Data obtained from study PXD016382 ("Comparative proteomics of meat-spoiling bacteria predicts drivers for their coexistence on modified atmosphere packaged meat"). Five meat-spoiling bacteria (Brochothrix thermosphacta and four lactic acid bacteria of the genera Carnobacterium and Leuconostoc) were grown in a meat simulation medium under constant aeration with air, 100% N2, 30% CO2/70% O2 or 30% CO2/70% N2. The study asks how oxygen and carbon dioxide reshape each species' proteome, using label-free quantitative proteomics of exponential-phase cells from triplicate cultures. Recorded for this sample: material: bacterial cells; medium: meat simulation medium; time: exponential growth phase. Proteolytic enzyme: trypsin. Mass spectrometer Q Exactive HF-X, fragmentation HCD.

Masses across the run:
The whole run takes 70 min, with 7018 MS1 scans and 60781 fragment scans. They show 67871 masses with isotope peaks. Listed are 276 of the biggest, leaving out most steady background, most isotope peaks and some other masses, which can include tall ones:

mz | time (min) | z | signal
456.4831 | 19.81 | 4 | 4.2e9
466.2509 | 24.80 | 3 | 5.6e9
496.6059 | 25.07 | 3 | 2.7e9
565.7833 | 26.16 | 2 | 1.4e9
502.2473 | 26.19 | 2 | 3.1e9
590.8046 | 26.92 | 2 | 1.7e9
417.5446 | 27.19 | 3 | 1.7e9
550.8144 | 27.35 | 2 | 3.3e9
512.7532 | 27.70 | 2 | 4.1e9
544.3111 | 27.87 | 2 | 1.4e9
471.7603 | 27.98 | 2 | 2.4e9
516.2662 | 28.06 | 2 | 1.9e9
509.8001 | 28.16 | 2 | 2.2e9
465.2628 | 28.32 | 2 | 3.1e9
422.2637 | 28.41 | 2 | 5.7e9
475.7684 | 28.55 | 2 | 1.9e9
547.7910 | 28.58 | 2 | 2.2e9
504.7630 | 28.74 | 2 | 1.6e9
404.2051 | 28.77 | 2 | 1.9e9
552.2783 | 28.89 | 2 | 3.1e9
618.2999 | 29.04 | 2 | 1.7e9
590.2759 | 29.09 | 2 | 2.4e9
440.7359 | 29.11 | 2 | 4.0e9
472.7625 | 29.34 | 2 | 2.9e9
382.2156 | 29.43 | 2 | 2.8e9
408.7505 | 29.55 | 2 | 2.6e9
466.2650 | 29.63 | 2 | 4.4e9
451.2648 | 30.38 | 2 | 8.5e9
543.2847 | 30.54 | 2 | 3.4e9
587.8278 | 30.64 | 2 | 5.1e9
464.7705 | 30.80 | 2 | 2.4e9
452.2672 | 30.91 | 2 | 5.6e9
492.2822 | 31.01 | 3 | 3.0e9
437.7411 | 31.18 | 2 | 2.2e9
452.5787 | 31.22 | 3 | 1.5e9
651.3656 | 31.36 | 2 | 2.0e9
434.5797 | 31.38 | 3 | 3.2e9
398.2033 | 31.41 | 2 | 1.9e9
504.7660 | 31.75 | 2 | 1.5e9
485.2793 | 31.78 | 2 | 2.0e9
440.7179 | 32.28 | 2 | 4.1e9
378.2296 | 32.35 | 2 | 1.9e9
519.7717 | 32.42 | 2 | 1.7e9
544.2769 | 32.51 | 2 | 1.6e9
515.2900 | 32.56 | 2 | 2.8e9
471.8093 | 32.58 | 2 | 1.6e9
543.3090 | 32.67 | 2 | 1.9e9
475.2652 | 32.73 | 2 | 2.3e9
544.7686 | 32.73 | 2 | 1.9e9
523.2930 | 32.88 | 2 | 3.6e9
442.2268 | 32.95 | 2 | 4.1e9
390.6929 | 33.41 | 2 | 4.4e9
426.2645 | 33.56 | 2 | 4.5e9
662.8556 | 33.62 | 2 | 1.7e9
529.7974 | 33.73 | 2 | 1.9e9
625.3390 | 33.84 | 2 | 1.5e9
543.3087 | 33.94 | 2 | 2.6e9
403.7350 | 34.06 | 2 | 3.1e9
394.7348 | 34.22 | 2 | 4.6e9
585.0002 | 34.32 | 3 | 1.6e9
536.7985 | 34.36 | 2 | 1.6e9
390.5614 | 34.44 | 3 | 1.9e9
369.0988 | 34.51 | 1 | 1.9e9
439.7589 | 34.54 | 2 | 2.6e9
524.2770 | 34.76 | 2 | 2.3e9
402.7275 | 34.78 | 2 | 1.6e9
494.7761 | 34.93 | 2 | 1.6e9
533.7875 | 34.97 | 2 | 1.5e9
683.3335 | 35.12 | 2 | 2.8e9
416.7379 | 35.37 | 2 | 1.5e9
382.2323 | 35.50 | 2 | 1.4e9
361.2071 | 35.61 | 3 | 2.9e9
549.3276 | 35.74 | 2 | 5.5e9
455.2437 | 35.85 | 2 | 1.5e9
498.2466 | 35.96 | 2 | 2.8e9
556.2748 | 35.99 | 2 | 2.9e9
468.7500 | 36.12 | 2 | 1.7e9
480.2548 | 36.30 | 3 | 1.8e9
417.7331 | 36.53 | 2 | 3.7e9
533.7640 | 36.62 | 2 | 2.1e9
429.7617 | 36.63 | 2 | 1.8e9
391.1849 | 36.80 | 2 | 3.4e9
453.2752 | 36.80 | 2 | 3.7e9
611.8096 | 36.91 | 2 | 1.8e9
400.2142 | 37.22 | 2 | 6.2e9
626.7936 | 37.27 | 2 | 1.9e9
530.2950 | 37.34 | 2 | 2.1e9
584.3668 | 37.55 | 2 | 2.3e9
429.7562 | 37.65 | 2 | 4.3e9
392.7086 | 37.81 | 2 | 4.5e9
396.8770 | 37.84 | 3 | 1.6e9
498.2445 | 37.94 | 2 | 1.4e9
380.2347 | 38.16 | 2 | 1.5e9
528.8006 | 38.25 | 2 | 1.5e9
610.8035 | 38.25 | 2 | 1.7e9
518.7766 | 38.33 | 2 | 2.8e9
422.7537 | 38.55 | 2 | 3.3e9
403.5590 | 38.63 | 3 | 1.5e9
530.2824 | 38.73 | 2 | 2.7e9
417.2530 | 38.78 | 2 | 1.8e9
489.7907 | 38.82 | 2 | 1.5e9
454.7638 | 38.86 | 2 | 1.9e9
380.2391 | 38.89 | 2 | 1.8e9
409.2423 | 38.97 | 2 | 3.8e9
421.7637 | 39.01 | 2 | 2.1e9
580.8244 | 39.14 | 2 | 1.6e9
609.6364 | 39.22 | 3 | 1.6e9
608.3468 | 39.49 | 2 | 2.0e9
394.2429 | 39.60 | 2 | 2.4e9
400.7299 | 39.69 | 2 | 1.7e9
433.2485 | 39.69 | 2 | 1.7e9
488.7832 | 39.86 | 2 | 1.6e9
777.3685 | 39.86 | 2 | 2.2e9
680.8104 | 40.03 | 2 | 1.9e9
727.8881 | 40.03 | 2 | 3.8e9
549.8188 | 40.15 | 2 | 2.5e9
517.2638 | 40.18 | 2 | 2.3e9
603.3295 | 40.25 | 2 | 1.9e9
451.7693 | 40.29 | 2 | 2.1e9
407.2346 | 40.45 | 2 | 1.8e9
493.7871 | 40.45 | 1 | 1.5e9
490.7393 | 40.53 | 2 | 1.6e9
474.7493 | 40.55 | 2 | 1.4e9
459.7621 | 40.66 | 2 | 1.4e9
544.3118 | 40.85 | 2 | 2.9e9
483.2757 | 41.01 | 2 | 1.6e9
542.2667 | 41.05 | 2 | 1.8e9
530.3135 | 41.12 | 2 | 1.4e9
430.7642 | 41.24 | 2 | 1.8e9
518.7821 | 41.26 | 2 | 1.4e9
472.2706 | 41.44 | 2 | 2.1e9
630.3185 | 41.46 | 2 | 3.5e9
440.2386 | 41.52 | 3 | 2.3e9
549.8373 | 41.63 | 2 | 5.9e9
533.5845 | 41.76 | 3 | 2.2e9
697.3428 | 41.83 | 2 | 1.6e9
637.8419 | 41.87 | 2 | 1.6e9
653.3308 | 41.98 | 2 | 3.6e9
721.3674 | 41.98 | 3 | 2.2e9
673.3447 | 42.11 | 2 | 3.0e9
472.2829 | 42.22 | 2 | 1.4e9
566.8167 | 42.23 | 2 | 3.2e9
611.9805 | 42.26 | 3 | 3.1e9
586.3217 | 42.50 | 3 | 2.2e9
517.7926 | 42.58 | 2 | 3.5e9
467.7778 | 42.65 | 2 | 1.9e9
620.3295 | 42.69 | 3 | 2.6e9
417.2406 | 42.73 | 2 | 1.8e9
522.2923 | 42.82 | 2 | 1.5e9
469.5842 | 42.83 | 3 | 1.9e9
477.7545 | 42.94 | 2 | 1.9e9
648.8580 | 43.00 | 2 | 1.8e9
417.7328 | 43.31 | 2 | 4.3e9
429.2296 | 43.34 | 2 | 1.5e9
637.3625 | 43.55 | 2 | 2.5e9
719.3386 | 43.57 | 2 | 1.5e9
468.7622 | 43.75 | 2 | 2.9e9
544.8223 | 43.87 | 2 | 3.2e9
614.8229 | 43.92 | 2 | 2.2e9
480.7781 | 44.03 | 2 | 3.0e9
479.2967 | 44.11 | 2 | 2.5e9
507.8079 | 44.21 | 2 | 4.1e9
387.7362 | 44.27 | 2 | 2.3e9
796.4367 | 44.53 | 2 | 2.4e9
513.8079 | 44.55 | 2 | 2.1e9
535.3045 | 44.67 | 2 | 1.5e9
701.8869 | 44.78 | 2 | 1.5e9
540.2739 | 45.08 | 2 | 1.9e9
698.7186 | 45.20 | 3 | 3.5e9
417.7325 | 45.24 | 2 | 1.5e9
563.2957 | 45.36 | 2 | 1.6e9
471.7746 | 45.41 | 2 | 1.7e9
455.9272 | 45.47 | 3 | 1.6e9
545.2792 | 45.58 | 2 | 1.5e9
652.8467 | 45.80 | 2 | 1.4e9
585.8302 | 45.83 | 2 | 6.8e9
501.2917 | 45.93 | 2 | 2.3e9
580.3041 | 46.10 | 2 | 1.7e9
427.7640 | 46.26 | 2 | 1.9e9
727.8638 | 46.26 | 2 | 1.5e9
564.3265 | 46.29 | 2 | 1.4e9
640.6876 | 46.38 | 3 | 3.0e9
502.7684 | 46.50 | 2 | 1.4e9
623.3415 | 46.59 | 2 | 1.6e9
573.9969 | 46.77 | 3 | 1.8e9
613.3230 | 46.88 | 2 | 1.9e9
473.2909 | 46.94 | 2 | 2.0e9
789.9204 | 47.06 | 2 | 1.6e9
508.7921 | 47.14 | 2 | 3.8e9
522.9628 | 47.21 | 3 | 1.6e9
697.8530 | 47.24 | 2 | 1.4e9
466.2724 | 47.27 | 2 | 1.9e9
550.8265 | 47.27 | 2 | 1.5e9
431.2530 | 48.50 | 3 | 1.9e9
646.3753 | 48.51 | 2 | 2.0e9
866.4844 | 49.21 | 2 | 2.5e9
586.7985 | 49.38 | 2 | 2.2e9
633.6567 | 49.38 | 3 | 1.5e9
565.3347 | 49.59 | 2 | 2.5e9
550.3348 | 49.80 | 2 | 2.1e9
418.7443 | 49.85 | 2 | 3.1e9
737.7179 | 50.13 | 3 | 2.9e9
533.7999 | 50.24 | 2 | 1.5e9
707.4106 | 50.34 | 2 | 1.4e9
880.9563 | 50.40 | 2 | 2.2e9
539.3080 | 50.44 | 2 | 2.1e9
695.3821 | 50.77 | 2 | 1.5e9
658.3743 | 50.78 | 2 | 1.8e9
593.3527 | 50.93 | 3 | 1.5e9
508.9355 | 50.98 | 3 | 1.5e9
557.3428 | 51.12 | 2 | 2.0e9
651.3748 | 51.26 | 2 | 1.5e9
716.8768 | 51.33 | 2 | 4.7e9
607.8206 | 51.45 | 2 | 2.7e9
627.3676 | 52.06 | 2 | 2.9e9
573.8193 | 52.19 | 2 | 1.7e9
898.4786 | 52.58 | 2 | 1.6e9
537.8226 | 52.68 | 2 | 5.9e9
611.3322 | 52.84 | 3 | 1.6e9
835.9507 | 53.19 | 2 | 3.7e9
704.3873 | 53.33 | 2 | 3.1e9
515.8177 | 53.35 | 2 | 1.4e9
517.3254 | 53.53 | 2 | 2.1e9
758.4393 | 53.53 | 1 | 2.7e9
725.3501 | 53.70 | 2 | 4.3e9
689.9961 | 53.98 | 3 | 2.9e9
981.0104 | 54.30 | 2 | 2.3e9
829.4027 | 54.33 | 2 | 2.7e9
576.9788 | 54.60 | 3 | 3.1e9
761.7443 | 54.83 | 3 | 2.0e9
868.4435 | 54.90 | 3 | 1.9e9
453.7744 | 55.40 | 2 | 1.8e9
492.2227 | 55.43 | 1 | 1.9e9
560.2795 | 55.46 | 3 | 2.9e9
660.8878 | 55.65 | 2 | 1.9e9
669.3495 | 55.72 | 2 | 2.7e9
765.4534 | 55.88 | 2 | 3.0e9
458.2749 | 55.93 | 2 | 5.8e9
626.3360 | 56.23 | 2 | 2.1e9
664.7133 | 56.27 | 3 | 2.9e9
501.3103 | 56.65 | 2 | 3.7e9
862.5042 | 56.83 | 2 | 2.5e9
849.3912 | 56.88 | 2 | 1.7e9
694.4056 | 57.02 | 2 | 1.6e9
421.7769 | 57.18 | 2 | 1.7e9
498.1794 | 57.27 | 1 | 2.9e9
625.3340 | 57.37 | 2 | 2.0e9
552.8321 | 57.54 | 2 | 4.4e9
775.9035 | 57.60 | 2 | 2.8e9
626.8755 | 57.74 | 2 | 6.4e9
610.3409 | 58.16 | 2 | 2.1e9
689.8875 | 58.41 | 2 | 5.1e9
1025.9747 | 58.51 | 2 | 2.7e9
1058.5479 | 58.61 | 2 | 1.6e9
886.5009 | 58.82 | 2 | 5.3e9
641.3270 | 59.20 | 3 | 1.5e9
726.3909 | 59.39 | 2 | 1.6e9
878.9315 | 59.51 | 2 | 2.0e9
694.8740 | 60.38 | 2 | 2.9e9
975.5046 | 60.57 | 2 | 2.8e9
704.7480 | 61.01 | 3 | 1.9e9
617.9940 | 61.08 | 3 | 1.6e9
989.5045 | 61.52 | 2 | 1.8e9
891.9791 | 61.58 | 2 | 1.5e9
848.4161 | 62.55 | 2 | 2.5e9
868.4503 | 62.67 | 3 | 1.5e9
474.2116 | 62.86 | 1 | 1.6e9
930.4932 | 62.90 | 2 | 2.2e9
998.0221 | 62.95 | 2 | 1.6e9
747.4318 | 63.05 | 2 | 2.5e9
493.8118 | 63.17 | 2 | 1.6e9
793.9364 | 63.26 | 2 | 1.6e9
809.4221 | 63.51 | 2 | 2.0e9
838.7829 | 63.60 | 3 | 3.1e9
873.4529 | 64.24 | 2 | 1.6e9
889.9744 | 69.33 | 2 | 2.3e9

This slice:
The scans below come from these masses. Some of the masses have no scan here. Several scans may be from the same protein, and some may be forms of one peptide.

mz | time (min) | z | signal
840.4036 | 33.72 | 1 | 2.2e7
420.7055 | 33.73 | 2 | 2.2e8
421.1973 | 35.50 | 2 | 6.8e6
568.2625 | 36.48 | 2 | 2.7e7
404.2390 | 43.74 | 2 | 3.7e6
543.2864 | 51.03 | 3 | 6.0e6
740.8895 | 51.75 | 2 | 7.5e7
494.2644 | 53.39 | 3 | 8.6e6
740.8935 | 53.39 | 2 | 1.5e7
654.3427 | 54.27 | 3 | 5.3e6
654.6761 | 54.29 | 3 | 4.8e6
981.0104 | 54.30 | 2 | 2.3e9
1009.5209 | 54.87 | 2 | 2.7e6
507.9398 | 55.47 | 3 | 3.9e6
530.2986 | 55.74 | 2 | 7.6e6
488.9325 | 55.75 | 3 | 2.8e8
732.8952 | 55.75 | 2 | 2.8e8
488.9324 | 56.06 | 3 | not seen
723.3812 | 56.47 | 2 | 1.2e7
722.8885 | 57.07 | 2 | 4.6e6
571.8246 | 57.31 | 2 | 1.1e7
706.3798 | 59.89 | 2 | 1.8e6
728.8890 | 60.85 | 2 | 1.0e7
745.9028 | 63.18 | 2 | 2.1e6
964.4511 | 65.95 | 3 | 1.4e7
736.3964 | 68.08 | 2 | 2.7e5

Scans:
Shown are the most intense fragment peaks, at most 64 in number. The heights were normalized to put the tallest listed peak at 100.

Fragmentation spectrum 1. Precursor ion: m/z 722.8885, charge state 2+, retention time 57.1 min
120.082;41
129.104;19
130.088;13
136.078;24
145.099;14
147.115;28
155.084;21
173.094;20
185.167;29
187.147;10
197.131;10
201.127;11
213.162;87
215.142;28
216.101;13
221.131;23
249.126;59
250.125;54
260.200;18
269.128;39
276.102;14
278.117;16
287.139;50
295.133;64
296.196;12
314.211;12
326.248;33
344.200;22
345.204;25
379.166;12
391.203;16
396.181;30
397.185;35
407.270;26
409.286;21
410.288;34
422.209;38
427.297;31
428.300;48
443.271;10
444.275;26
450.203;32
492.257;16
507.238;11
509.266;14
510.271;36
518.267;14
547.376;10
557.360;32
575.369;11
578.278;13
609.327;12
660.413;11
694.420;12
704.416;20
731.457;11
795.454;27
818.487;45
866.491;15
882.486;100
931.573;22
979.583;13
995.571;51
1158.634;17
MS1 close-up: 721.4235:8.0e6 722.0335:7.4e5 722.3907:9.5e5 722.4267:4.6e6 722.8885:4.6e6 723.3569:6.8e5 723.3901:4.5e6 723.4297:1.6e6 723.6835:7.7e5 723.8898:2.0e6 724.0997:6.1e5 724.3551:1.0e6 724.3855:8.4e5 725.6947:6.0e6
Best candidate: ATNYLSAGM(ox)IFLK (very strong, 99%)
Interpreted peaks:
* 120.082 = imm F
* 129.104 = y_1-H2O
* 130.088 = y_1-NH3
* 136.078 = imm Y
* 145.099 = a_2
* 147.115 = y_1
* 155.084 = b_2-H2O
* 173.094 = b_2
* 216.101 = int SAG
* 260.200 = y_2
* 269.128 = b_3-H2O
* 287.139 = b_3
* 379.166 = int TNY
* 391.203 = int NYL
* 407.270 = y_3
* 422.209 = a_4
* 450.203 = b_4
* 660.413 = y_6-CH4SO
* 731.457 = y_7-CH4SO
* 795.454 = y_7
* 818.487 = y_8-CH4SO
* 882.486 = y_8
* 931.573 = y_9-CH4SO
* 995.571 = y_9
* 1158.634 = y_10

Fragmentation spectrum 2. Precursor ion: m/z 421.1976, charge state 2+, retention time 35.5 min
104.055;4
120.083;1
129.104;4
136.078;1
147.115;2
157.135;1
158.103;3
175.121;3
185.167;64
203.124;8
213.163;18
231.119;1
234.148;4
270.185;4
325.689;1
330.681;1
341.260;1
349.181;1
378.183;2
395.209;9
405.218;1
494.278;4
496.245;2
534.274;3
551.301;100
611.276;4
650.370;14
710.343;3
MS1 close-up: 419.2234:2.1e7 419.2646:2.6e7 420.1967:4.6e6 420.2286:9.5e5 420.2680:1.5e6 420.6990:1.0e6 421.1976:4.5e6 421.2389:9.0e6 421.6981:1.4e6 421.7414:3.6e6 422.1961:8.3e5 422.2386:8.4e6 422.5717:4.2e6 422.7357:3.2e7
Best candidate: MVDFN(deam)SK (strong, 90%)
Interpreted peaks:
* 104.055 = imm M
* 120.083 = imm F
* 129.104 = y_1-H2O
* 147.115 = y_1
* 203.124 = a_2
* 231.119 = b_2
* 234.148 = y_2
* 496.245 = y_4
* 611.276 = y_5
* 710.343 = y_6

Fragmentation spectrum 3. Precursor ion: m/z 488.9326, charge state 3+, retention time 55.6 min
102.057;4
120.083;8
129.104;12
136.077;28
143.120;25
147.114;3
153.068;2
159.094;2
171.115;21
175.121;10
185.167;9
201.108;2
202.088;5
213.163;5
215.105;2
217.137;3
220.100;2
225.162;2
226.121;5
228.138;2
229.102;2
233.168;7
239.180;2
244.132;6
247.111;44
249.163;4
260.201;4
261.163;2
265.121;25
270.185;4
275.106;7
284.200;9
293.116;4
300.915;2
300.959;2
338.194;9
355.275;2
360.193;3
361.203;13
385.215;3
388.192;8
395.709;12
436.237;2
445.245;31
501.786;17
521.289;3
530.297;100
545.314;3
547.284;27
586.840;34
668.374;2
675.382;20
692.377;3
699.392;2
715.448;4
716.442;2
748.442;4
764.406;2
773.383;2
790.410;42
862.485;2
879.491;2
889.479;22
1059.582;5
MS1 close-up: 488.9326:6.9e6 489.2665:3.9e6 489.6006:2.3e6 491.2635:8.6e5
Best candidate: EYLGLVDKWWR (very strong, 99%)
Interpreted peaks:
* 102.057 = a_1
* 136.077 = imm Y
* 143.120 = int LG-CO
* 159.094 = imm W
* 171.115 = int LG
* 175.121 = y_1
* 185.167 = int LV-CO
* 213.163 = int LV
* 215.105 = int VD
* 244.132 = int DK
* 265.121 = a_2
* 270.185 = int GLV
* 275.106 = b_2-H2O
* 284.200 = int LGL
* 293.116 = b_2
* 338.194 = y_4++
* 361.203 = y_2
* 385.215 = int GLVD
* 388.192 = b_3-H2O
* 395.709 = y_5++
* 436.237 = y_6-H2O++
* 445.245 = y_6++
* 501.786 = y_7++
* 521.289 = y_8-H2O++
* 530.297 = y_8++
* 547.284 = y_3
* 586.840 = y_9++
* 668.374 = y_10++
* 675.382 = b_6
* 773.383 = y_5-NH3
* 790.410 = b_7
* 889.479 = y_6
* 1059.582 = y_8

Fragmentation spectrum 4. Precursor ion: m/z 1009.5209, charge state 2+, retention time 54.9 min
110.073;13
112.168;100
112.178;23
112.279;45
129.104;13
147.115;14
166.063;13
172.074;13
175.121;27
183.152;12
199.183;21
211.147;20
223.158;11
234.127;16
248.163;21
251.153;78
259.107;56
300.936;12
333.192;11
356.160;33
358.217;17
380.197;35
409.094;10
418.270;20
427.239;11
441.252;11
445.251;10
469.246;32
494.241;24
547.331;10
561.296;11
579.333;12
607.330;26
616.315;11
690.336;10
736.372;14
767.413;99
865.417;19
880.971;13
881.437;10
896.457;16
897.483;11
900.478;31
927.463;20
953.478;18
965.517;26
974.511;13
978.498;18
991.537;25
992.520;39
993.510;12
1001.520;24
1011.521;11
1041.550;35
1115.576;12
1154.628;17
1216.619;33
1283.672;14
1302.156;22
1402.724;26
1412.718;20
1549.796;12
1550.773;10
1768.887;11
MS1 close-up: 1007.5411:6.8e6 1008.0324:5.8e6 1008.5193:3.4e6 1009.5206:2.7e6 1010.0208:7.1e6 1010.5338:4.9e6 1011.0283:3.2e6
Best candidate: (cam)-SNPLFSVTNTPIEAEDVK (moderate, 70%)
Interpreted peaks:
* 129.104 = y_1-H2O
* 147.115 = y_1
* 259.107 = b_2
* 356.160 = b_3
* 358.217 = int PLF
* 441.252 = a_4
* 445.251 = int PLFS
* 469.246 = b_4
* 561.296 = y_5
* 616.315 = b_5
* 690.336 = y_6
* 900.478 = y_8
* 1001.520 = y_9
* 1115.576 = y_10
* 1216.619 = y_11
* 1402.724 = y_13
* 1549.796 = y_14

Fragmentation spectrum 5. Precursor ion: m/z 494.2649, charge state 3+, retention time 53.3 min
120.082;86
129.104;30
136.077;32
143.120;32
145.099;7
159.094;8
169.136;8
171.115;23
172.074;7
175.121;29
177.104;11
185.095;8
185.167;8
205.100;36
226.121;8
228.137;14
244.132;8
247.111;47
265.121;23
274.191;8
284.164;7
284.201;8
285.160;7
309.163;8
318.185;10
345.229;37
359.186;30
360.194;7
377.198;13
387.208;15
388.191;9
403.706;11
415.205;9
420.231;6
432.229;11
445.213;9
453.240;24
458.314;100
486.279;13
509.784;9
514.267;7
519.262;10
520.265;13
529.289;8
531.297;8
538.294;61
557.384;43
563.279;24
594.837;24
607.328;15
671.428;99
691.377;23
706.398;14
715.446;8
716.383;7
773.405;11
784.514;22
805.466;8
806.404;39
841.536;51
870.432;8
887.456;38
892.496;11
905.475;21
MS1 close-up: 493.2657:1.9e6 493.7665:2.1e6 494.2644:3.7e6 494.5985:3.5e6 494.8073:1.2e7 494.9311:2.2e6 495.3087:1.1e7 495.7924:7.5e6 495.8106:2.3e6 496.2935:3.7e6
Compared with scan 3, the neutral mass is about 16.00 Da heavier. The peaks in common include scan 3's y_1. Moved by the same mass, divided by the ion's charge: that scan's y_2 to 377.198, y_3 to 563.279, y_5++ to 403.706, y_6 to 905.475, y_6++ to 453.240.
Best candidate: EYLGLVDKWW(ox)R (strong, 90%)
Interpreted peaks:
* 136.077 = imm Y
* 159.094 = imm W
* 175.121 = y_1
* 265.121 = a_2
* 284.201 = int LGL
* 359.186 = y_2-H2O
* 377.198 = y_2
* 388.191 = b_3-H2O
* 403.706 = y_5++
* 445.213 = b_4-H2O
* 453.240 = y_6++
* 509.784 = y_7++
* 529.289 = y_8-H2O++
* 538.294 = y_8++
* 563.279 = y_3
* 594.837 = y_9++
* 691.377 = y_4
* 806.404 = y_5
* 887.456 = y_6-H2O
* 905.475 = y_6

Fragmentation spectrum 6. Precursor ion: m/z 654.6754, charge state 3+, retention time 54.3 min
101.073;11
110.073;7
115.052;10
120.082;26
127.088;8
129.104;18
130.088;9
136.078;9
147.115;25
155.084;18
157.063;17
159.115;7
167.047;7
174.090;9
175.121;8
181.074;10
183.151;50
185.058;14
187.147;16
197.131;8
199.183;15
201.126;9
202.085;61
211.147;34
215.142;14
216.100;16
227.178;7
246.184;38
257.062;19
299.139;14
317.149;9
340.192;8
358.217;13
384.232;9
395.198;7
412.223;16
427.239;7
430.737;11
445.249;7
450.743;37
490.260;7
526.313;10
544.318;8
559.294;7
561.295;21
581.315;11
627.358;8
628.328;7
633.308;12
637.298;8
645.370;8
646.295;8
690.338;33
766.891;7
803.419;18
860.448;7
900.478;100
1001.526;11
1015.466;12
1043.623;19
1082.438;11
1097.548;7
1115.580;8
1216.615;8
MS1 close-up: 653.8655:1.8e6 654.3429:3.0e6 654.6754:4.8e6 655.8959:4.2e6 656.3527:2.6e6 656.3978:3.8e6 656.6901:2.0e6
Best candidate: SNPLFSVTNTPIEAEDVK with an M+1 precursor (very strong, 99%)
Interpreted peaks:
* 120.082 = imm F
* 129.104 = y_1-H2O
* 130.088 = y_1-NH3
* 147.115 = y_1
* 174.090 = a_2
* 183.151 = int PL-CO
* 185.058 = b_2-NH3
* 201.126 = int VT
* 202.085 = b_2
* 211.147 = int PL
* 216.100 = int TN
* 246.184 = y_2
* 299.139 = b_3
* 317.149 = int TNT
* 340.192 = int PIE
* 358.217 = int PLF
* 384.232 = a_4
* 395.198 = b_4-NH3
* 412.223 = b_4
* 445.249 = int PLFS
* 450.743 = y_8++
* 490.260 = y_4
* 544.318 = int PLFSV
* 559.294 = b_5
* 561.295 = y_5
* 645.370 = int PLFSVT
* 690.338 = y_6
* 766.891 = y_14-NH3++
* 803.419 = y_7
* 900.478 = y_8
* 1001.526 = y_9
* 1115.580 = y_10
* 1216.615 = y_11

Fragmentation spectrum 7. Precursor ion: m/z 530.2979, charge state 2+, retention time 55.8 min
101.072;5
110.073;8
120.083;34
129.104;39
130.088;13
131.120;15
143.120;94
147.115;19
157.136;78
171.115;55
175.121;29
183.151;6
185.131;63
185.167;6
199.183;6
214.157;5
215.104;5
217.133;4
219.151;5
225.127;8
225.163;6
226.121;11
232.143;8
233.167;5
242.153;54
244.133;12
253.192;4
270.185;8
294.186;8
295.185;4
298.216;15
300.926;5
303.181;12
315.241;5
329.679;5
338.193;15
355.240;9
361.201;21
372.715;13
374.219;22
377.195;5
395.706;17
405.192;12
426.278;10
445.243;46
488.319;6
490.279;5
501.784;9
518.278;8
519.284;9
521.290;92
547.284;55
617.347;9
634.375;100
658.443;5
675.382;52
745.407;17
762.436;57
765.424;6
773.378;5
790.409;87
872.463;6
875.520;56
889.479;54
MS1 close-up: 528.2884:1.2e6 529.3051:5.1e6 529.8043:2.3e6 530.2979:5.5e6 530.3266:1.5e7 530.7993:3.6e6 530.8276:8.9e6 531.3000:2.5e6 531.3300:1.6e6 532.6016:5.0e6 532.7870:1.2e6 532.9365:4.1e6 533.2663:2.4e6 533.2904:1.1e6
Against scan 3, this peptide measures about 405.19 Da lighter. The two peak together, so the shorter may have broken off the longer in the ion source. The peaks in common include that scan's y_1, y_2, y_3, y_4++, y_5++, y_6, y_6++ and y_7++. Moved by the same mass: scan 3's b_6 to 270.185 (b_3 here).
Best candidate: GLVDKWWR (very strong, 99%)
Interpreted peaks:
* 143.120 = a_2
* 171.115 = b_2
* 175.121 = y_1
* 215.104 = int VD
* 244.133 = int DK
* 270.185 = b_3
* 329.679 = y_4-NH3++
* 338.193 = y_4++
* 361.201 = y_2
* 395.706 = y_5++
* 445.243 = y_6++
* 501.784 = y_7++
* 521.290 = precursor-H2O++
* 547.284 = y_3
* 675.382 = y_4
* 773.378 = y_5-NH3
* 790.409 = y_5
* 889.479 = y_6

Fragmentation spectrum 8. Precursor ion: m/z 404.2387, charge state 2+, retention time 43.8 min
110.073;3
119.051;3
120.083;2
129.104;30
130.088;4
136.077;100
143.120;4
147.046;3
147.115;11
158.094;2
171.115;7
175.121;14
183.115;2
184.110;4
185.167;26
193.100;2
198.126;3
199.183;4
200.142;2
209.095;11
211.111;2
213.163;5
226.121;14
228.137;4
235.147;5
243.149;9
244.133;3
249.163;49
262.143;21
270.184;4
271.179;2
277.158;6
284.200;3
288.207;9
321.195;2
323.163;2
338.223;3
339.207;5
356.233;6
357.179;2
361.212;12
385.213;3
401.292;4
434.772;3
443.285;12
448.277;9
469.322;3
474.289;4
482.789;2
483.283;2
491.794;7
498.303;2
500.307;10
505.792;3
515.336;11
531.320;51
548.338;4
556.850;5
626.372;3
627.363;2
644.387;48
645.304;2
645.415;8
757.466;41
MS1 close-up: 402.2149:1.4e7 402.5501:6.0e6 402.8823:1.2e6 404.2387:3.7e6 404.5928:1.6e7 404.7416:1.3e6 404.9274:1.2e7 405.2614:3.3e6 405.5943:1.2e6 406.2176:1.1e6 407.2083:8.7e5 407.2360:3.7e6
Best candidate: YLGLVDK (very strong, 99%)
Interpreted peaks:
* 129.104 = y_1-H2O
* 130.088 = y_1-NH3
* 136.077 = imm Y
* 143.120 = int LG-CO
* 147.115 = y_1
* 171.115 = int LG
* 185.167 = int LV-CO
* 213.163 = int LV
* 244.133 = y_2-H2O
* 249.163 = a_2
* 262.143 = y_2
* 270.184 = int GLV
* 277.158 = b_2
* 284.200 = int LGL
* 361.212 = y_3
* 385.213 = int GLVD
* 531.320 = y_5

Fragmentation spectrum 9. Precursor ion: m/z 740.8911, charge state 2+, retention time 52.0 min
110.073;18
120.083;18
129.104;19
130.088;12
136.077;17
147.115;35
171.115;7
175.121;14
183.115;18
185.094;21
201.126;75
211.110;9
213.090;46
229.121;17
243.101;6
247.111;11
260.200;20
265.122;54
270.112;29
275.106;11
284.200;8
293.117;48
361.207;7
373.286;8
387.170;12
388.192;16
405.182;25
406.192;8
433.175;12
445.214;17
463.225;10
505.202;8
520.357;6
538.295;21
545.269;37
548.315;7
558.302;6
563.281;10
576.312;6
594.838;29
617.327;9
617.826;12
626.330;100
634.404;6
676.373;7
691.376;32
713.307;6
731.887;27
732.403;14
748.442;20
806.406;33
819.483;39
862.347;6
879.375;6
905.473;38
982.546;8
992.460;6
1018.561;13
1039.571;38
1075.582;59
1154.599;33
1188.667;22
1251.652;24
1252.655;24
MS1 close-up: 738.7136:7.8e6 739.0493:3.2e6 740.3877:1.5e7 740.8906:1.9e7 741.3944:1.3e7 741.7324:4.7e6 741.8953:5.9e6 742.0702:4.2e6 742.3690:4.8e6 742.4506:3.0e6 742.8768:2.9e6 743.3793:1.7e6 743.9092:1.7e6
Same neutral mass as scan 5, at another charge. A modification may sit on another residue here, which would move the fragments between the two sites. Shared peaks include that scan's y_1, y_3, y_4, y_5, y_6, y_8++ and y_9++.
Best candidate: EYLGLVDKW(ox)WR (moderate, 65%) / EYLGLVDKWW(ox)R (very weak, 10%)
Interpreted peaks for the first candidate:
* 136.077 = imm Y
* 175.121 = y_1
* 265.122 = a_2
* 275.106 = b_2-H2O
* 284.200 = int LGL
* 293.117 = b_2
* 361.207 = y_2
* 388.192 = b_3-H2O
* 445.214 = b_4-H2O
* 463.225 = b_4
* 538.295 = y_8++
* 545.269 = y_3-H2O
* 548.315 = a_5
* 558.302 = b_5-H2O
* 563.281 = y_3
* 576.312 = b_5
* 594.838 = y_9++
* 676.373 = y_10++
* 691.376 = y_4
* 731.887 = precursor-H2O++
* 806.406 = y_5
* 905.473 = y_6
* 1018.561 = y_7
* 1075.582 = y_8
* 1188.667 = y_9

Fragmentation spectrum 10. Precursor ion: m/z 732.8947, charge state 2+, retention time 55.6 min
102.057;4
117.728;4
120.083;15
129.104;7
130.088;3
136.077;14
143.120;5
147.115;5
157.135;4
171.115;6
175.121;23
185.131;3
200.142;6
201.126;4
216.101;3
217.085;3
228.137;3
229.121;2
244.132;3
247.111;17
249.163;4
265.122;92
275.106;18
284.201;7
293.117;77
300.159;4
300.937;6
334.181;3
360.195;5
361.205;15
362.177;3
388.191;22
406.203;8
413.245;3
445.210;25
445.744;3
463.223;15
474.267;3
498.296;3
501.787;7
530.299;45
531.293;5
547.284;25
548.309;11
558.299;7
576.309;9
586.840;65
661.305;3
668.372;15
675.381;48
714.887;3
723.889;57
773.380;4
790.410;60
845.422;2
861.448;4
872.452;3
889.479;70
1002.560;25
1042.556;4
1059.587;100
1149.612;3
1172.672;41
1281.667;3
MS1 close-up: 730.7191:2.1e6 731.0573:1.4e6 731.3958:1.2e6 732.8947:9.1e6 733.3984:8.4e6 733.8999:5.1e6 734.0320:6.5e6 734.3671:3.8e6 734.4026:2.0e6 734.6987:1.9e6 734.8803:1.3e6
The same neutral mass as scan 3, in a different charge state and at about the same time. Recurring here: that scan's y_2, y_3, y_6, y_7++, y_8, y_8++, y_9++ and y_10++.
Best candidate: EYLGLVDKWWR (very strong, 99%)
Interpreted peaks:
* 102.057 = a_1
* 136.077 = imm Y
* 143.120 = int LG-CO
* 171.115 = int LG
* 175.121 = y_1
* 244.132 = int DK
* 265.122 = a_2
* 275.106 = b_2-H2O
* 284.201 = int LGL
* 293.117 = b_2
* 334.181 = int YLG
* 361.205 = y_2
* 388.191 = b_3-H2O
* 406.203 = b_3
* 445.210 = b_4-H2O
* 463.223 = b_4
* 501.787 = y_7++
* 530.299 = y_8++
* 547.284 = y_3
* 558.299 = b_5-H2O
* 576.309 = b_5
* 586.840 = y_9++
* 668.372 = y_10++
* 675.381 = b_6
* 723.889 = precursor-H2O++
* 773.380 = y_5-NH3
* 790.410 = b_7
* 872.452 = y_6-NH3
* 889.479 = y_6
* 1002.560 = y_7
* 1042.556 = y_8-NH3
* 1059.587 = y_8
* 1172.672 = y_9

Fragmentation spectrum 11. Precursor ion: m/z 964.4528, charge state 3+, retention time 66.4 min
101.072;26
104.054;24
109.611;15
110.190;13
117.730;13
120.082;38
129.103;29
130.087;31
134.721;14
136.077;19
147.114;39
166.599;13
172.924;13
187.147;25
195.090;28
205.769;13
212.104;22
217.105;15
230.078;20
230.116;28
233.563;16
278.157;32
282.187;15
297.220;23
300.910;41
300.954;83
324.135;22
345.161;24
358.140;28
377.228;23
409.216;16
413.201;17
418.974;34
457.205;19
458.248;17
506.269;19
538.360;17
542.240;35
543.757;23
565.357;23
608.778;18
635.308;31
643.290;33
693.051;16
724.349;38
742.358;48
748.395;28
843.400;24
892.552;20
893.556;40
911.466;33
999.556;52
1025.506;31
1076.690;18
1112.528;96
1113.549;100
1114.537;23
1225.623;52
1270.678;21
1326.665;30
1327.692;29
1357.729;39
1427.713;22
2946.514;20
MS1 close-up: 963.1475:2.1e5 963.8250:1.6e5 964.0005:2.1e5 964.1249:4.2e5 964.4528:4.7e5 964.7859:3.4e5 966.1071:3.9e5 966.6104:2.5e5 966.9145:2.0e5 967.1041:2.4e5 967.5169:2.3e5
Best candidate: GHEFAAVTQNM(ox)DM(ox)TTLSNYLEEVMK (strong, 90%)
Interpreted peaks:
* 101.072 = imm Q
* 104.054 = imm M
* 120.082 = imm F
* 129.103 = y_1-H2O
* 130.087 = y_1-NH3
* 136.077 = imm Y
* 147.114 = y_1
* 195.090 = b_2
* 278.157 = y_2
* 324.135 = b_3
* 377.228 = y_3
* 506.269 = y_4
* 542.240 = b_5
* 635.308 = y_5
* 748.395 = y_6
* 911.466 = y_7
* 1025.506 = y_8
* 1112.528 = y_9
* 1225.623 = y_10
* 1326.665 = y_11
* 1427.713 = y_12

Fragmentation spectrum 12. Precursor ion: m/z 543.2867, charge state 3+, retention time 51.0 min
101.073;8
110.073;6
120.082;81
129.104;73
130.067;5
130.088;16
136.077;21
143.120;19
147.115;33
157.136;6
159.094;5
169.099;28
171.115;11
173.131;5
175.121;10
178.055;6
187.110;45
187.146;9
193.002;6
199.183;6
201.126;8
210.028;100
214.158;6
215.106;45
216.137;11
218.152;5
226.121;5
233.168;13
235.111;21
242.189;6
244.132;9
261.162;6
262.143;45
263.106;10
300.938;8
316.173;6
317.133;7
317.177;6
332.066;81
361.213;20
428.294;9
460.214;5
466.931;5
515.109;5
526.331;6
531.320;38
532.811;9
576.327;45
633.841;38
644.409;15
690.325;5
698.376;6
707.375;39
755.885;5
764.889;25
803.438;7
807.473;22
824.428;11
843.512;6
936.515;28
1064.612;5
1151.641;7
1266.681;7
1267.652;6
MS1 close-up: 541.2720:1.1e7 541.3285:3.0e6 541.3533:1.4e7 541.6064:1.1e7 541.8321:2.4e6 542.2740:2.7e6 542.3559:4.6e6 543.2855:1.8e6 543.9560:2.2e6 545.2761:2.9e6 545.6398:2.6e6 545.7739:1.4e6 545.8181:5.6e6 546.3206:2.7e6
Compared with scan 8, this peptide measures about 820.38 Da heavier. The peaks in common include scan 8's y_1, y_2, y_3 and y_5.
Best candidate: VDFN(deam)SKEYLGLVDK (very strong, 99%)
Interpreted peaks:
* 120.082 = imm F
* 129.104 = y_1-H2O
* 130.088 = y_1-NH3
* 136.077 = imm Y
* 143.120 = int LG-CO
* 147.115 = y_1
* 171.115 = int LG
* 187.110 = a_2
* 215.106 = b_2
* 216.137 = int SK
* 235.111 = int DF-CO
* 244.132 = y_2-H2O
* 262.143 = y_2
* 263.106 = int DF
* 361.213 = y_3
* 531.320 = y_5
* 532.811 = y_9++
* 576.327 = y_10++
* 633.841 = y_11++
* 644.409 = y_6
* 698.376 = y_12-H2O++
* 707.375 = y_12++
* 755.885 = y_13-H2O++
* 764.889 = y_13++
* 807.473 = y_7
* 936.515 = y_8
* 1064.612 = y_9
* 1151.641 = y_10
* 1266.681 = y_11

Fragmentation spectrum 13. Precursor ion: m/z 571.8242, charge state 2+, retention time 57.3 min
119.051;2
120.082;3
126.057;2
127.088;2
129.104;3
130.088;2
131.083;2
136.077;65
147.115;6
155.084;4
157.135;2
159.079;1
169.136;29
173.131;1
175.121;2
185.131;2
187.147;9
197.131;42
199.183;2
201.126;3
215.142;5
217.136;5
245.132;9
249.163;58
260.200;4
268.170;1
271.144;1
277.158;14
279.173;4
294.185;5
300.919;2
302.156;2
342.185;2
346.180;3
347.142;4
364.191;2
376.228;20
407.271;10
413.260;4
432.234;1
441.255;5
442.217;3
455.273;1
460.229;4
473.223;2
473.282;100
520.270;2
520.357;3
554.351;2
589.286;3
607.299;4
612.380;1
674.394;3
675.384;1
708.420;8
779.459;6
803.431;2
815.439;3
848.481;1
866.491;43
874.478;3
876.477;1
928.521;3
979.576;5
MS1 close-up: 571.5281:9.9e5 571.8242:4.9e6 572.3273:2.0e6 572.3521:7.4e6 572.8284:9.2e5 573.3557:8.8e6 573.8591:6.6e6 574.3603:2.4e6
Relative to scan 1, the neutral mass is about 302.13 Da lighter. The peaks in common include scan 1's y_1, y_2 and y_3.
Best candidate: YLSAGMIFLK (very strong, 99%)
Interpreted peaks:
* 120.082 = imm F
* 129.104 = y_1-H2O
* 130.088 = y_1-NH3
* 131.083 = int SA-CO
* 136.077 = imm Y
* 147.115 = y_1
* 159.079 = int SA
* 173.131 = int LS-CO
* 201.126 = int LS
* 249.163 = a_2
* 260.200 = y_2
* 277.158 = b_2
* 302.156 = int GMI
* 346.180 = b_3-H2O
* 347.142 = int SAGM
* 364.191 = b_3
* 407.271 = y_3
* 520.357 = y_4
* 708.420 = y_6
* 779.459 = y_7
* 848.481 = y_8-H2O
* 866.491 = y_8
* 979.576 = y_9

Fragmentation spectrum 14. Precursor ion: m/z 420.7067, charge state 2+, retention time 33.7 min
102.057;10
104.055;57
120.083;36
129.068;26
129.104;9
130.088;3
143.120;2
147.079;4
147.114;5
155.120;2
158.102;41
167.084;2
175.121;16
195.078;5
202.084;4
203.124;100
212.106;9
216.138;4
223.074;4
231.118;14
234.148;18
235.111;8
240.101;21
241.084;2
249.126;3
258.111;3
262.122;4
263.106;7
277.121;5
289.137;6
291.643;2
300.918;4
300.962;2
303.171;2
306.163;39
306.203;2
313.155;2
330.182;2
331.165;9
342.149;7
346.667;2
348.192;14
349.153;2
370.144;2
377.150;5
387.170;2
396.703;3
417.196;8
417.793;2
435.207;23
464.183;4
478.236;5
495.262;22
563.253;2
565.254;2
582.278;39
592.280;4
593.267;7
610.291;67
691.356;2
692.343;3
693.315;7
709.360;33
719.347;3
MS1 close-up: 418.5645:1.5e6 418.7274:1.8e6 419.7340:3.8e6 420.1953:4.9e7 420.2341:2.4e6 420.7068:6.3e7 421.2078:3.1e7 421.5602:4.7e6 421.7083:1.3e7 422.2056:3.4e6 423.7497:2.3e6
Compared with scan 2, this peptide measures about 0.98 Da lighter. The peaks in common include scan 2's b_2, y_1 and y_2. Moved by the same mass: scan 2's y_4 to 495.262, y_5 to 610.291, y_6 to 709.360.
Best candidate: MVDFNSK (very strong, 99%)
Interpreted peaks:
* 104.055 = imm M
* 120.083 = imm F
* 129.104 = y_1-H2O
* 130.088 = y_1-NH3
* 147.114 = y_1
* 202.084 = int NS
* 203.124 = a_2
* 216.138 = y_2-H2O
* 231.118 = b_2
* 234.148 = y_2
* 235.111 = int DF-CO
* 262.122 = int FN
* 263.106 = int DF
* 330.182 = y_3-H2O
* 331.165 = y_3-NH3
* 346.667 = y_6-NH3++
* 348.192 = y_3
* 349.153 = int FNS
* 377.150 = int DFN
* 464.183 = int DFNS
* 478.236 = y_4-NH3
* 495.262 = y_4
* 592.280 = y_5-H2O
* 593.267 = y_5-NH3
* 610.291 = y_5
* 691.356 = y_6-H2O
* 709.360 = y_6

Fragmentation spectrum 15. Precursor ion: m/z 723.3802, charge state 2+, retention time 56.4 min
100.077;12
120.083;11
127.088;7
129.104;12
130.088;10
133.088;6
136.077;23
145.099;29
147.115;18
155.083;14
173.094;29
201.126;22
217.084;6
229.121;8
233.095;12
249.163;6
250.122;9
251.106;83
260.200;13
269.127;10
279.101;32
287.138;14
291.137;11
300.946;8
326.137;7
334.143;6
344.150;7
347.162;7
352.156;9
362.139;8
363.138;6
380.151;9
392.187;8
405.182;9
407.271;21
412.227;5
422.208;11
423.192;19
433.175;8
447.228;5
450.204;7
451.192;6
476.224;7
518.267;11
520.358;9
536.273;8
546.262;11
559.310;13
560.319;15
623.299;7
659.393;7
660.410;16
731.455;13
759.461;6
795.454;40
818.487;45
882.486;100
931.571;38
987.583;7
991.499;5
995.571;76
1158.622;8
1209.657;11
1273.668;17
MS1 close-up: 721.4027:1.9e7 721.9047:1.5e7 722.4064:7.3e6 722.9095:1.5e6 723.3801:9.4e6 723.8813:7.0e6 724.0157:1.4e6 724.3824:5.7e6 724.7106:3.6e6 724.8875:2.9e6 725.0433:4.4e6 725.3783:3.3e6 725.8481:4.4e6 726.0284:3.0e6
Best candidate: ATNYLSAGM(ox)IFLK with an M+1 precursor (very weak, 25%) / ATN(deam)YLSAGM(ox)IFLK (very weak, 25%)
Interpreted peaks for the first candidate:
* 120.083 = imm F
* 129.104 = y_1-H2O
* 130.088 = y_1-NH3
* 136.077 = imm Y
* 145.099 = a_2
* 147.115 = y_1
* 155.083 = b_2-H2O
* 173.094 = b_2
* 201.126 = int LS
* 260.200 = y_2
* 269.127 = b_3-H2O
* 287.138 = b_3
* 363.138 = int SAGM(ox)
* 407.271 = y_3
* 422.208 = a_4
* 433.175 = b_4-NH3
* 450.204 = b_4
* 520.358 = y_4
* 546.262 = b_5-NH3
* 731.455 = y_7-CH4SO
* 795.454 = y_7
* 818.487 = y_8-CH4SO
* 882.486 = y_8
* 931.571 = y_9-CH4SO
* 995.571 = y_9

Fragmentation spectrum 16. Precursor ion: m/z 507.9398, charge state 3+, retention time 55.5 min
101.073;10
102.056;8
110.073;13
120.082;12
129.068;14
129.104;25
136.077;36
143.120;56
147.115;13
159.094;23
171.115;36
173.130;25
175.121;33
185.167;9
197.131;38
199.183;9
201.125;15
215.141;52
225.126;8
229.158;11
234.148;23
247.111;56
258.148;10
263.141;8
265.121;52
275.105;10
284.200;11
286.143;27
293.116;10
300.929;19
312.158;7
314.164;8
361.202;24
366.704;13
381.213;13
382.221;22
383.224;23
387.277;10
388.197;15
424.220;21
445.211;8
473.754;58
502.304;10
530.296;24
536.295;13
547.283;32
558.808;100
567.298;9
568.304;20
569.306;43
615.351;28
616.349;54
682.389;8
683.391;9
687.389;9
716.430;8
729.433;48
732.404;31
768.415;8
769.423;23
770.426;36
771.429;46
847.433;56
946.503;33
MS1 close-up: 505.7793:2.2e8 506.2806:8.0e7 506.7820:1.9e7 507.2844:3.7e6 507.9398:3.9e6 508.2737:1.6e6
Relative to scan 3, this peptide measures about 57.02 Da heavier. Shared peaks include that scan's b_2, y_1, y_2 and y_3. Shifted by that mass, divided by the ion's charge: scan 3's y_4++ to 366.704, y_5++ to 424.220, y_6 to 946.503, y_6++ to 473.754, y_7++ to 530.296.
Best candidate: EYLGLVDK(cam)WWR (moderate, 75%)
Interpreted peaks:
* 102.056 = a_1
* 136.077 = imm Y
* 159.094 = imm W
* 175.121 = y_1
* 265.121 = a_2
* 275.105 = b_2-H2O
* 284.200 = int LGL
* 293.116 = b_2
* 361.202 = y_2
* 366.704 = y_4++
* 424.220 = y_5++
* 445.211 = b_4-H2O
* 473.754 = y_6++
* 530.296 = y_7++
* 547.283 = y_3
* 558.808 = y_8++
* 615.351 = y_9++
* 732.404 = y_4
* 847.433 = y_5
* 946.503 = y_6

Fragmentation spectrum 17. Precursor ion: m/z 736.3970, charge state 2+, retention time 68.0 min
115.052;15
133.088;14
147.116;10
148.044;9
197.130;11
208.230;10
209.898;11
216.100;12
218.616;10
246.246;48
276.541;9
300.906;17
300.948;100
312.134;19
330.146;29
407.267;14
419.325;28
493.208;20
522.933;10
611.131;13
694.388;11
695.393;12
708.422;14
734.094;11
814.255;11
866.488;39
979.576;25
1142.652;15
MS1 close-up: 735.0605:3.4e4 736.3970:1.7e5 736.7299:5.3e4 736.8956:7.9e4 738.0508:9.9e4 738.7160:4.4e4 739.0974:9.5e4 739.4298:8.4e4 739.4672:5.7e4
Compared with scan 13, the neutral mass is about 329.15 Da heavier. Shared peaks include that scan's y_1, y_3, y_6, y_8 and y_9.
Best candidate: (carb)-ATNYLSAGMIFLK (strong, 85%)
Interpreted peaks:
* 115.052 = b_1
* 147.116 = y_1
* 216.100 = b_2
* 312.134 = b_3-H2O
* 330.146 = b_3
* 407.267 = y_3
* 493.208 = b_4
* 708.422 = y_6
* 866.488 = y_8
* 979.576 = y_9
* 1142.652 = y_10

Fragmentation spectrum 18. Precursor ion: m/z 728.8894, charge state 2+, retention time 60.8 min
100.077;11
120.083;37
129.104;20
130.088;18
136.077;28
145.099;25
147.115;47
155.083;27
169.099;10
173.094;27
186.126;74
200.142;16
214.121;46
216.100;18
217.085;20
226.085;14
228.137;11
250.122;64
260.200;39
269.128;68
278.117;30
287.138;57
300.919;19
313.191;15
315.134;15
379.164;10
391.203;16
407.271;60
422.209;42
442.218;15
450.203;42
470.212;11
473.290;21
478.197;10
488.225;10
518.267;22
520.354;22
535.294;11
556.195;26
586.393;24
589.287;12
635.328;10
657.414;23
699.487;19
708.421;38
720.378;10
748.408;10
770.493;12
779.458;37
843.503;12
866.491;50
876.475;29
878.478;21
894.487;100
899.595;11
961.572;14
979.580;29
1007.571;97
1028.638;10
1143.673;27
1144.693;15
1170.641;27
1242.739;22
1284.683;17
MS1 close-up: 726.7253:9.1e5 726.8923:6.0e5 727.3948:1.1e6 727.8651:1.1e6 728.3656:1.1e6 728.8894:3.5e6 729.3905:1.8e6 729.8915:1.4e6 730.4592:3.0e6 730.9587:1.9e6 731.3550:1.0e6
Relative to scan 1, the neutral mass is about 12.00 Da heavier. Shared peaks include scan 1's b_2, b_3, b_4, y_1, y_2 and y_3. Moved by the same mass: scan 1's y_8 to 894.487, y_9 to 1007.571, y_10 to 1170.641.
Best candidate: ATNYLS(fo)AGMIFLK (strong, 90%)
Interpreted peaks:
* 120.083 = imm F
* 129.104 = y_1-H2O
* 130.088 = y_1-NH3
* 136.077 = imm Y
* 145.099 = a_2
* 147.115 = y_1
* 155.083 = b_2-H2O
* 173.094 = b_2
* 216.100 = int TN
* 250.122 = int NY-CO
* 260.200 = y_2
* 269.128 = b_3-H2O
* 278.117 = int NY
* 287.138 = b_3
* 379.164 = int TNY
* 391.203 = int NYL
* 407.271 = y_3
* 422.209 = a_4
* 450.203 = b_4
* 520.354 = y_4
* 708.421 = y_6
* 720.378 = precursor-NH3++
* 779.458 = y_7
* 876.475 = y_8-H2O
* 894.487 = y_8
* 1007.571 = y_9
* 1170.641 = y_10
* 1284.683 = y_11

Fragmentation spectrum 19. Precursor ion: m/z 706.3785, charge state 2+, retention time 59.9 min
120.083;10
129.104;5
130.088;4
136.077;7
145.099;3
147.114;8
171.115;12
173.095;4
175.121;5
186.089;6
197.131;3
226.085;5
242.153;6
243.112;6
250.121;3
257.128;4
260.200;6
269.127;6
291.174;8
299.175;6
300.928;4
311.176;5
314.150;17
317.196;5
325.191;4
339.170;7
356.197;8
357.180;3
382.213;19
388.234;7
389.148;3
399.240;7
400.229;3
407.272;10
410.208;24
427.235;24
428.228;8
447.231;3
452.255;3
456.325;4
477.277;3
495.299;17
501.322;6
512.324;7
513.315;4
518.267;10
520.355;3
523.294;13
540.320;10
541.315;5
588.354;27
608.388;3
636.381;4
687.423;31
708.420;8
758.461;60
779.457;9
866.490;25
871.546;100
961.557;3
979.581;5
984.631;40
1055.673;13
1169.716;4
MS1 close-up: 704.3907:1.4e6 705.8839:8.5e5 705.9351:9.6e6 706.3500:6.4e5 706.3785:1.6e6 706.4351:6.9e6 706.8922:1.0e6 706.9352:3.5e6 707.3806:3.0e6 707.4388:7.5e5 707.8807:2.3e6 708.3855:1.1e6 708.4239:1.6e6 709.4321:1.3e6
Best candidate: ATN(-nh3)YLSAGMIFLK (weak, 50%)
Interpreted peaks:
* 120.083 = imm F
* 129.104 = y_1-H2O
* 130.088 = y_1-NH3
* 136.077 = imm Y
* 145.099 = a_2
* 147.114 = y_1
* 173.095 = b_2
* 260.200 = y_2
* 407.272 = y_3
* 520.355 = y_4
* 708.420 = y_6
* 779.457 = y_7
* 866.490 = y_8
* 961.557 = y_9-H2O
* 979.581 = y_9

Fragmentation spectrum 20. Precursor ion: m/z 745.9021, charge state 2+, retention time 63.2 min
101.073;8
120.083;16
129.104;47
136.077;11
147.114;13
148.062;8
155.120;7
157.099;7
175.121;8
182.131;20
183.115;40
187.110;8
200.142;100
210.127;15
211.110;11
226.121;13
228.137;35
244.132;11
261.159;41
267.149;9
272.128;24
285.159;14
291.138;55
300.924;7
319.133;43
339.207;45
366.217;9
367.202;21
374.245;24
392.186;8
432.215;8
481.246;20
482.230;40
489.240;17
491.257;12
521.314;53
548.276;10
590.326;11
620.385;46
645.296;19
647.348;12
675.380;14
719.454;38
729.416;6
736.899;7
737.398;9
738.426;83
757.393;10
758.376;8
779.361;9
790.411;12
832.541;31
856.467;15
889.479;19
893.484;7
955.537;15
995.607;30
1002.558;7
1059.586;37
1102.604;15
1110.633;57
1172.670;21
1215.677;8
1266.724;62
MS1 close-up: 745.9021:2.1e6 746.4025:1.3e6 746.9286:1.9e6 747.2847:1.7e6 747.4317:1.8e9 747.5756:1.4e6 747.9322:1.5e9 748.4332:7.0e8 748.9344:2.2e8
Relative to scan 3, this peptide measures about 26.01 Da heavier. Shared peaks include scan 3's y_1, y_6 and y_8. Shifted by that mass: scan 3's b_2 to 319.133.
Best candidate: (+26)-EYLGLVDKWWR (moderate, 75%)
Interpreted peaks:
* 136.077 = imm Y
* 175.121 = y_1
* 291.138 = a_2
* 319.133 = b_2
* 432.215 = b_3
* 489.240 = b_4
* 675.380 = y_4
* 736.899 = precursor-H2O++
* 737.398 = precursor-H2O++ 13C
* 790.411 = y_5
* 889.479 = y_6
* 1002.558 = y_7
* 1059.586 = y_8
* 1172.670 = y_9

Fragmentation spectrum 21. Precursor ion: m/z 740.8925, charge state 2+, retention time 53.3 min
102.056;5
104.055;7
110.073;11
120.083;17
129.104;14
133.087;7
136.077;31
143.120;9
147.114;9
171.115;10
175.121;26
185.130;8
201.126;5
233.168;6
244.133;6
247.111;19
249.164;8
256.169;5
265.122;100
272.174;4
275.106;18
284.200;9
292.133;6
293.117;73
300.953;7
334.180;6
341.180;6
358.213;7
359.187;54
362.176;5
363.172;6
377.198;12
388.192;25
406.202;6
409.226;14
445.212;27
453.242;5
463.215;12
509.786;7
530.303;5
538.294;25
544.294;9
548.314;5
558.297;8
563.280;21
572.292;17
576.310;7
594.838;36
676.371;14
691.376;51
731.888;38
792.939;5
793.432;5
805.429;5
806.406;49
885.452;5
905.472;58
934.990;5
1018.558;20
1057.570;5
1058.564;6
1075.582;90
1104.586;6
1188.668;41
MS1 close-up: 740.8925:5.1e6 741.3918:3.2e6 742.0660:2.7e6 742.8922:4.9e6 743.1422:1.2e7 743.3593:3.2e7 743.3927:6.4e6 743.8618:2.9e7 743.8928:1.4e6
The same neutral mass as scan 5, in a different charge state and at about the same time. Shared peaks include scan 5's y_3, y_4, y_5, y_6, y_6++, y_7++, y_8++ and y_9++.
Best candidate: EYLGLVDKWW(ox)R (strong, 90%)
Interpreted peaks:
* 102.056 = a_1
* 136.077 = imm Y
* 143.120 = int LG-CO
* 171.115 = int LG
* 175.121 = y_1
* 244.133 = int DK
* 265.122 = a_2
* 275.106 = b_2-H2O
* 284.200 = int LGL
* 293.117 = b_2
* 334.180 = int YLG
* 359.187 = y_2-H2O
* 377.198 = y_2
* 388.192 = b_3-H2O
* 406.202 = b_3
* 445.212 = b_4-H2O
* 453.242 = y_6++
* 509.786 = y_7++
* 538.294 = y_8++
* 548.314 = a_5
* 558.297 = b_5-H2O
* 563.280 = y_3
* 576.310 = b_5
* 594.838 = y_9++
* 676.371 = y_10++
* 691.376 = y_4
* 731.888 = precursor-H2O++
* 806.406 = y_5
* 905.472 = y_6
* 1018.558 = y_7
* 1057.570 = y_8-H2O
* 1058.564 = y_8-NH3
* 1075.582 = y_8
* 1104.586 = b_9
* 1188.668 = y_9

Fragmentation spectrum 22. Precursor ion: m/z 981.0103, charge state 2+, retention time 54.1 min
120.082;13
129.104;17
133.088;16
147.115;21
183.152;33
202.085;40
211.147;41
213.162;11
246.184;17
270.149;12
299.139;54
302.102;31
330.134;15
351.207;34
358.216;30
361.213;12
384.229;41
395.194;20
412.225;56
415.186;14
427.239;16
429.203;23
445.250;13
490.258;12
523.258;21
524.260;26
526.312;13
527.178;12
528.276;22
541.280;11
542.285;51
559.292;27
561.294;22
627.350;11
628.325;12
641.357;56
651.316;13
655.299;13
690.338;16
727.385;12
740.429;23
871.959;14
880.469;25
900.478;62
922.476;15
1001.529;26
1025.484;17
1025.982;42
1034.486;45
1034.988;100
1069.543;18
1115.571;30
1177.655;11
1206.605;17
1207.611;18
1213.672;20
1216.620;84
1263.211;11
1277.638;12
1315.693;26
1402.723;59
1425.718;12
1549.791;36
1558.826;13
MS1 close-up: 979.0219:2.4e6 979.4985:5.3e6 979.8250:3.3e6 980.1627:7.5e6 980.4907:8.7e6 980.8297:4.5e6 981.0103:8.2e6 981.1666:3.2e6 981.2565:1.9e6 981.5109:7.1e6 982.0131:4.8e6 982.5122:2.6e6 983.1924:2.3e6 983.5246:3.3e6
Best candidate: SNPLFSVTNTPIEAEDVK (very strong, 99%)
Interpreted peaks:
* 120.082 = imm F
* 129.104 = y_1-H2O
* 147.115 = y_1
* 183.152 = int PL-CO
* 202.085 = b_2
* 211.147 = int PL
* 246.184 = y_2
* 299.139 = b_3
* 330.134 = int EAE
* 358.216 = int PLF
* 361.213 = y_3
* 384.229 = a_4
* 395.194 = b_4-NH3
* 412.225 = b_4
* 415.186 = int AEDV
* 445.250 = int PLFS
* 490.258 = y_4
* 541.280 = b_5-H2O
* 559.292 = b_5
* 561.294 = y_5
* 655.299 = int PIEAED
* 690.338 = y_6
* 727.385 = b_7-H2O
* 871.959 = y_16-NH3++
* 880.469 = y_16++
* 900.478 = y_8
* 1001.529 = y_9
* 1115.571 = y_10
* 1216.620 = y_11
* 1315.693 = y_12
* 1402.723 = y_13
* 1549.791 = y_14

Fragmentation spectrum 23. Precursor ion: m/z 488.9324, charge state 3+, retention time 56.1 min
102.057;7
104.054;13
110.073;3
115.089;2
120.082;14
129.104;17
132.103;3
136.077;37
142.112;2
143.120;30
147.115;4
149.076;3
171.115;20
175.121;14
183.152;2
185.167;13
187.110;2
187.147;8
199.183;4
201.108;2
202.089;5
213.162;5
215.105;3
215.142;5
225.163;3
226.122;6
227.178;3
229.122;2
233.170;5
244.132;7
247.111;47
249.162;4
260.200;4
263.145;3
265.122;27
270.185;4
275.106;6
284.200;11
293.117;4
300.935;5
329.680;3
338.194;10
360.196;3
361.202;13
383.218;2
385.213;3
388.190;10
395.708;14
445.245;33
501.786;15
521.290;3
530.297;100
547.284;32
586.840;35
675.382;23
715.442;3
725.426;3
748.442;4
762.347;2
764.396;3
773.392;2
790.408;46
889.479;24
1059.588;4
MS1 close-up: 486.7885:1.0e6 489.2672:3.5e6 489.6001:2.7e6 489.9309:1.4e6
The same neutral mass as scan 10, in a different charge state and at about the same time. Shared peaks include that scan's y_1, y_2, y_3, y_6, y_7++, y_8, y_8++ and y_9++.
Best candidate: EYLGLVDKWWR (very strong, 99%)
Interpreted peaks:
* 102.057 = a_1
* 136.077 = imm Y
* 143.120 = int LG-CO
* 171.115 = int LG
* 175.121 = y_1
* 185.167 = int LV-CO
* 187.110 = int VD-CO
* 213.162 = int LV
* 215.105 = int VD
* 244.132 = int DK
* 265.122 = a_2
* 270.185 = int GLV
* 275.106 = b_2-H2O
* 284.200 = int LGL
* 293.117 = b_2
* 329.680 = y_4-NH3++
* 338.194 = y_4++
* 361.202 = y_2
* 385.213 = int GLVD
* 388.190 = b_3-H2O
* 395.708 = y_5++
* 445.245 = y_6++
* 501.786 = y_7++
* 521.290 = y_8-H2O++
* 530.297 = y_8++
* 547.284 = y_3
* 586.840 = y_9++
* 675.382 = b_6
* 790.408 = b_7
* 889.479 = y_6
* 1059.588 = y_8

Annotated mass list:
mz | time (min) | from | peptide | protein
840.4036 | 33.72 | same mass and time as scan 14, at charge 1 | MVDFNSK | Phosphoketolase family protein (A0AB35G1H8)
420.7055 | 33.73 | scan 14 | MVDFNSK | Phosphoketolase family protein (A0AB35G1H8)
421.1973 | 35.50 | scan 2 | MVDFN(deam)SK | Phosphoketolase family protein (A0AB35G1H8)
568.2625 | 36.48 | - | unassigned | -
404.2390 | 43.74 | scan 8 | YLGLVDK | Phosphoketolase family protein (A0AB35G1H8)
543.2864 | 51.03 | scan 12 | VDFN(deam)SKEYLGLVDK | Phosphoketolase family protein (A0AB35G1H8)
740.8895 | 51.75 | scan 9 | EYLGLVDKW(ox)WR (uncertain) | Phosphoketolase family protein (A0AB35G1H8), if the peptide is right
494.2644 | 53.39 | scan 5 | EYLGLVDKWW(ox)R | Phosphoketolase family protein (A0AB35G1H8)
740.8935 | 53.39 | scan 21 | EYLGLVDKWW(ox)R | Phosphoketolase family protein (A0AB35G1H8)
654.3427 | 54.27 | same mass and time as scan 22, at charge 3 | SNPLFSVTNTPIEAEDVK | Phosphoketolase family protein (A0AB35G1H8)
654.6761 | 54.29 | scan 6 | SNPLFSVTNTPIEAEDVK with an M+1 precursor | Phosphoketolase family protein (A0AB35G1H8)
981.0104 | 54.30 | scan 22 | SNPLFSVTNTPIEAEDVK | Phosphoketolase family protein (A0AB35G1H8)
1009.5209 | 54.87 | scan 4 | (cam)-SNPLFSVTNTPIEAEDVK (uncertain) | Phosphoketolase family protein (A0AB35G1H8), if the peptide is right
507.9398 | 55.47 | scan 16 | EYLGLVDK(cam)WWR (uncertain) | Phosphoketolase family protein (A0AB35G1H8), if the peptide is right
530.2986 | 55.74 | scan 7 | GLVDKWWR | Phosphoketolase family protein (A0AB35G1H8)
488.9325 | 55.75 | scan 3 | EYLGLVDKWWR | Phosphoketolase family protein (A0AB35G1H8)
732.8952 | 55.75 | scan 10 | EYLGLVDKWWR | Phosphoketolase family protein (A0AB35G1H8)
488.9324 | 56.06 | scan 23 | EYLGLVDKWWR | Phosphoketolase family protein (A0AB35G1H8)
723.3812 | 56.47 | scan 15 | ATNYLSAGM(ox)IFLK with an M+1 precursor (only a guess) | Phosphoketolase family protein (A0AB35G1H8), if the peptide is right
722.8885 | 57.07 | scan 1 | ATNYLSAGM(ox)IFLK | Phosphoketolase family protein (A0AB35G1H8)
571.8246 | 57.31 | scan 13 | YLSAGMIFLK | Phosphoketolase family protein (A0AB35G1H8)
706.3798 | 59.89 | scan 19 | ATN(-nh3)YLSAGMIFLK (only a guess) | Phosphoketolase family protein (A0AB35G1H8), if the peptide is right
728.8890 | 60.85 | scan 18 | ATNYLS(fo)AGMIFLK | Phosphoketolase family protein (A0AB35G1H8)
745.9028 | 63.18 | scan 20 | (+26)-EYLGLVDKWWR (uncertain) | Phosphoketolase family protein (A0AB35G1H8), if the peptide is right
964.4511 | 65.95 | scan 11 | GHEFAAVTQNM(ox)DM(ox)TTLSNYLEEVMK | a variant or close relative of Phosphoketolase family protein (A0AB35G1H8)
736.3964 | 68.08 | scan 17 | (carb)-ATNYLSAGMIFLK | Phosphoketolase family protein (A0AB35G1H8)

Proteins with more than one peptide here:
- Scans 1, 2, 3, 5, 6, 7, 8, 10, 11, 12, 13, 14, 17, 18, 21, 22 and 23: 9 peptides of Phosphoketolase family protein (KII88_08430, A0AB35G1H8) or of its close relatives. Scans 4, 9, 15, 16, 19 and 20 may belong here too.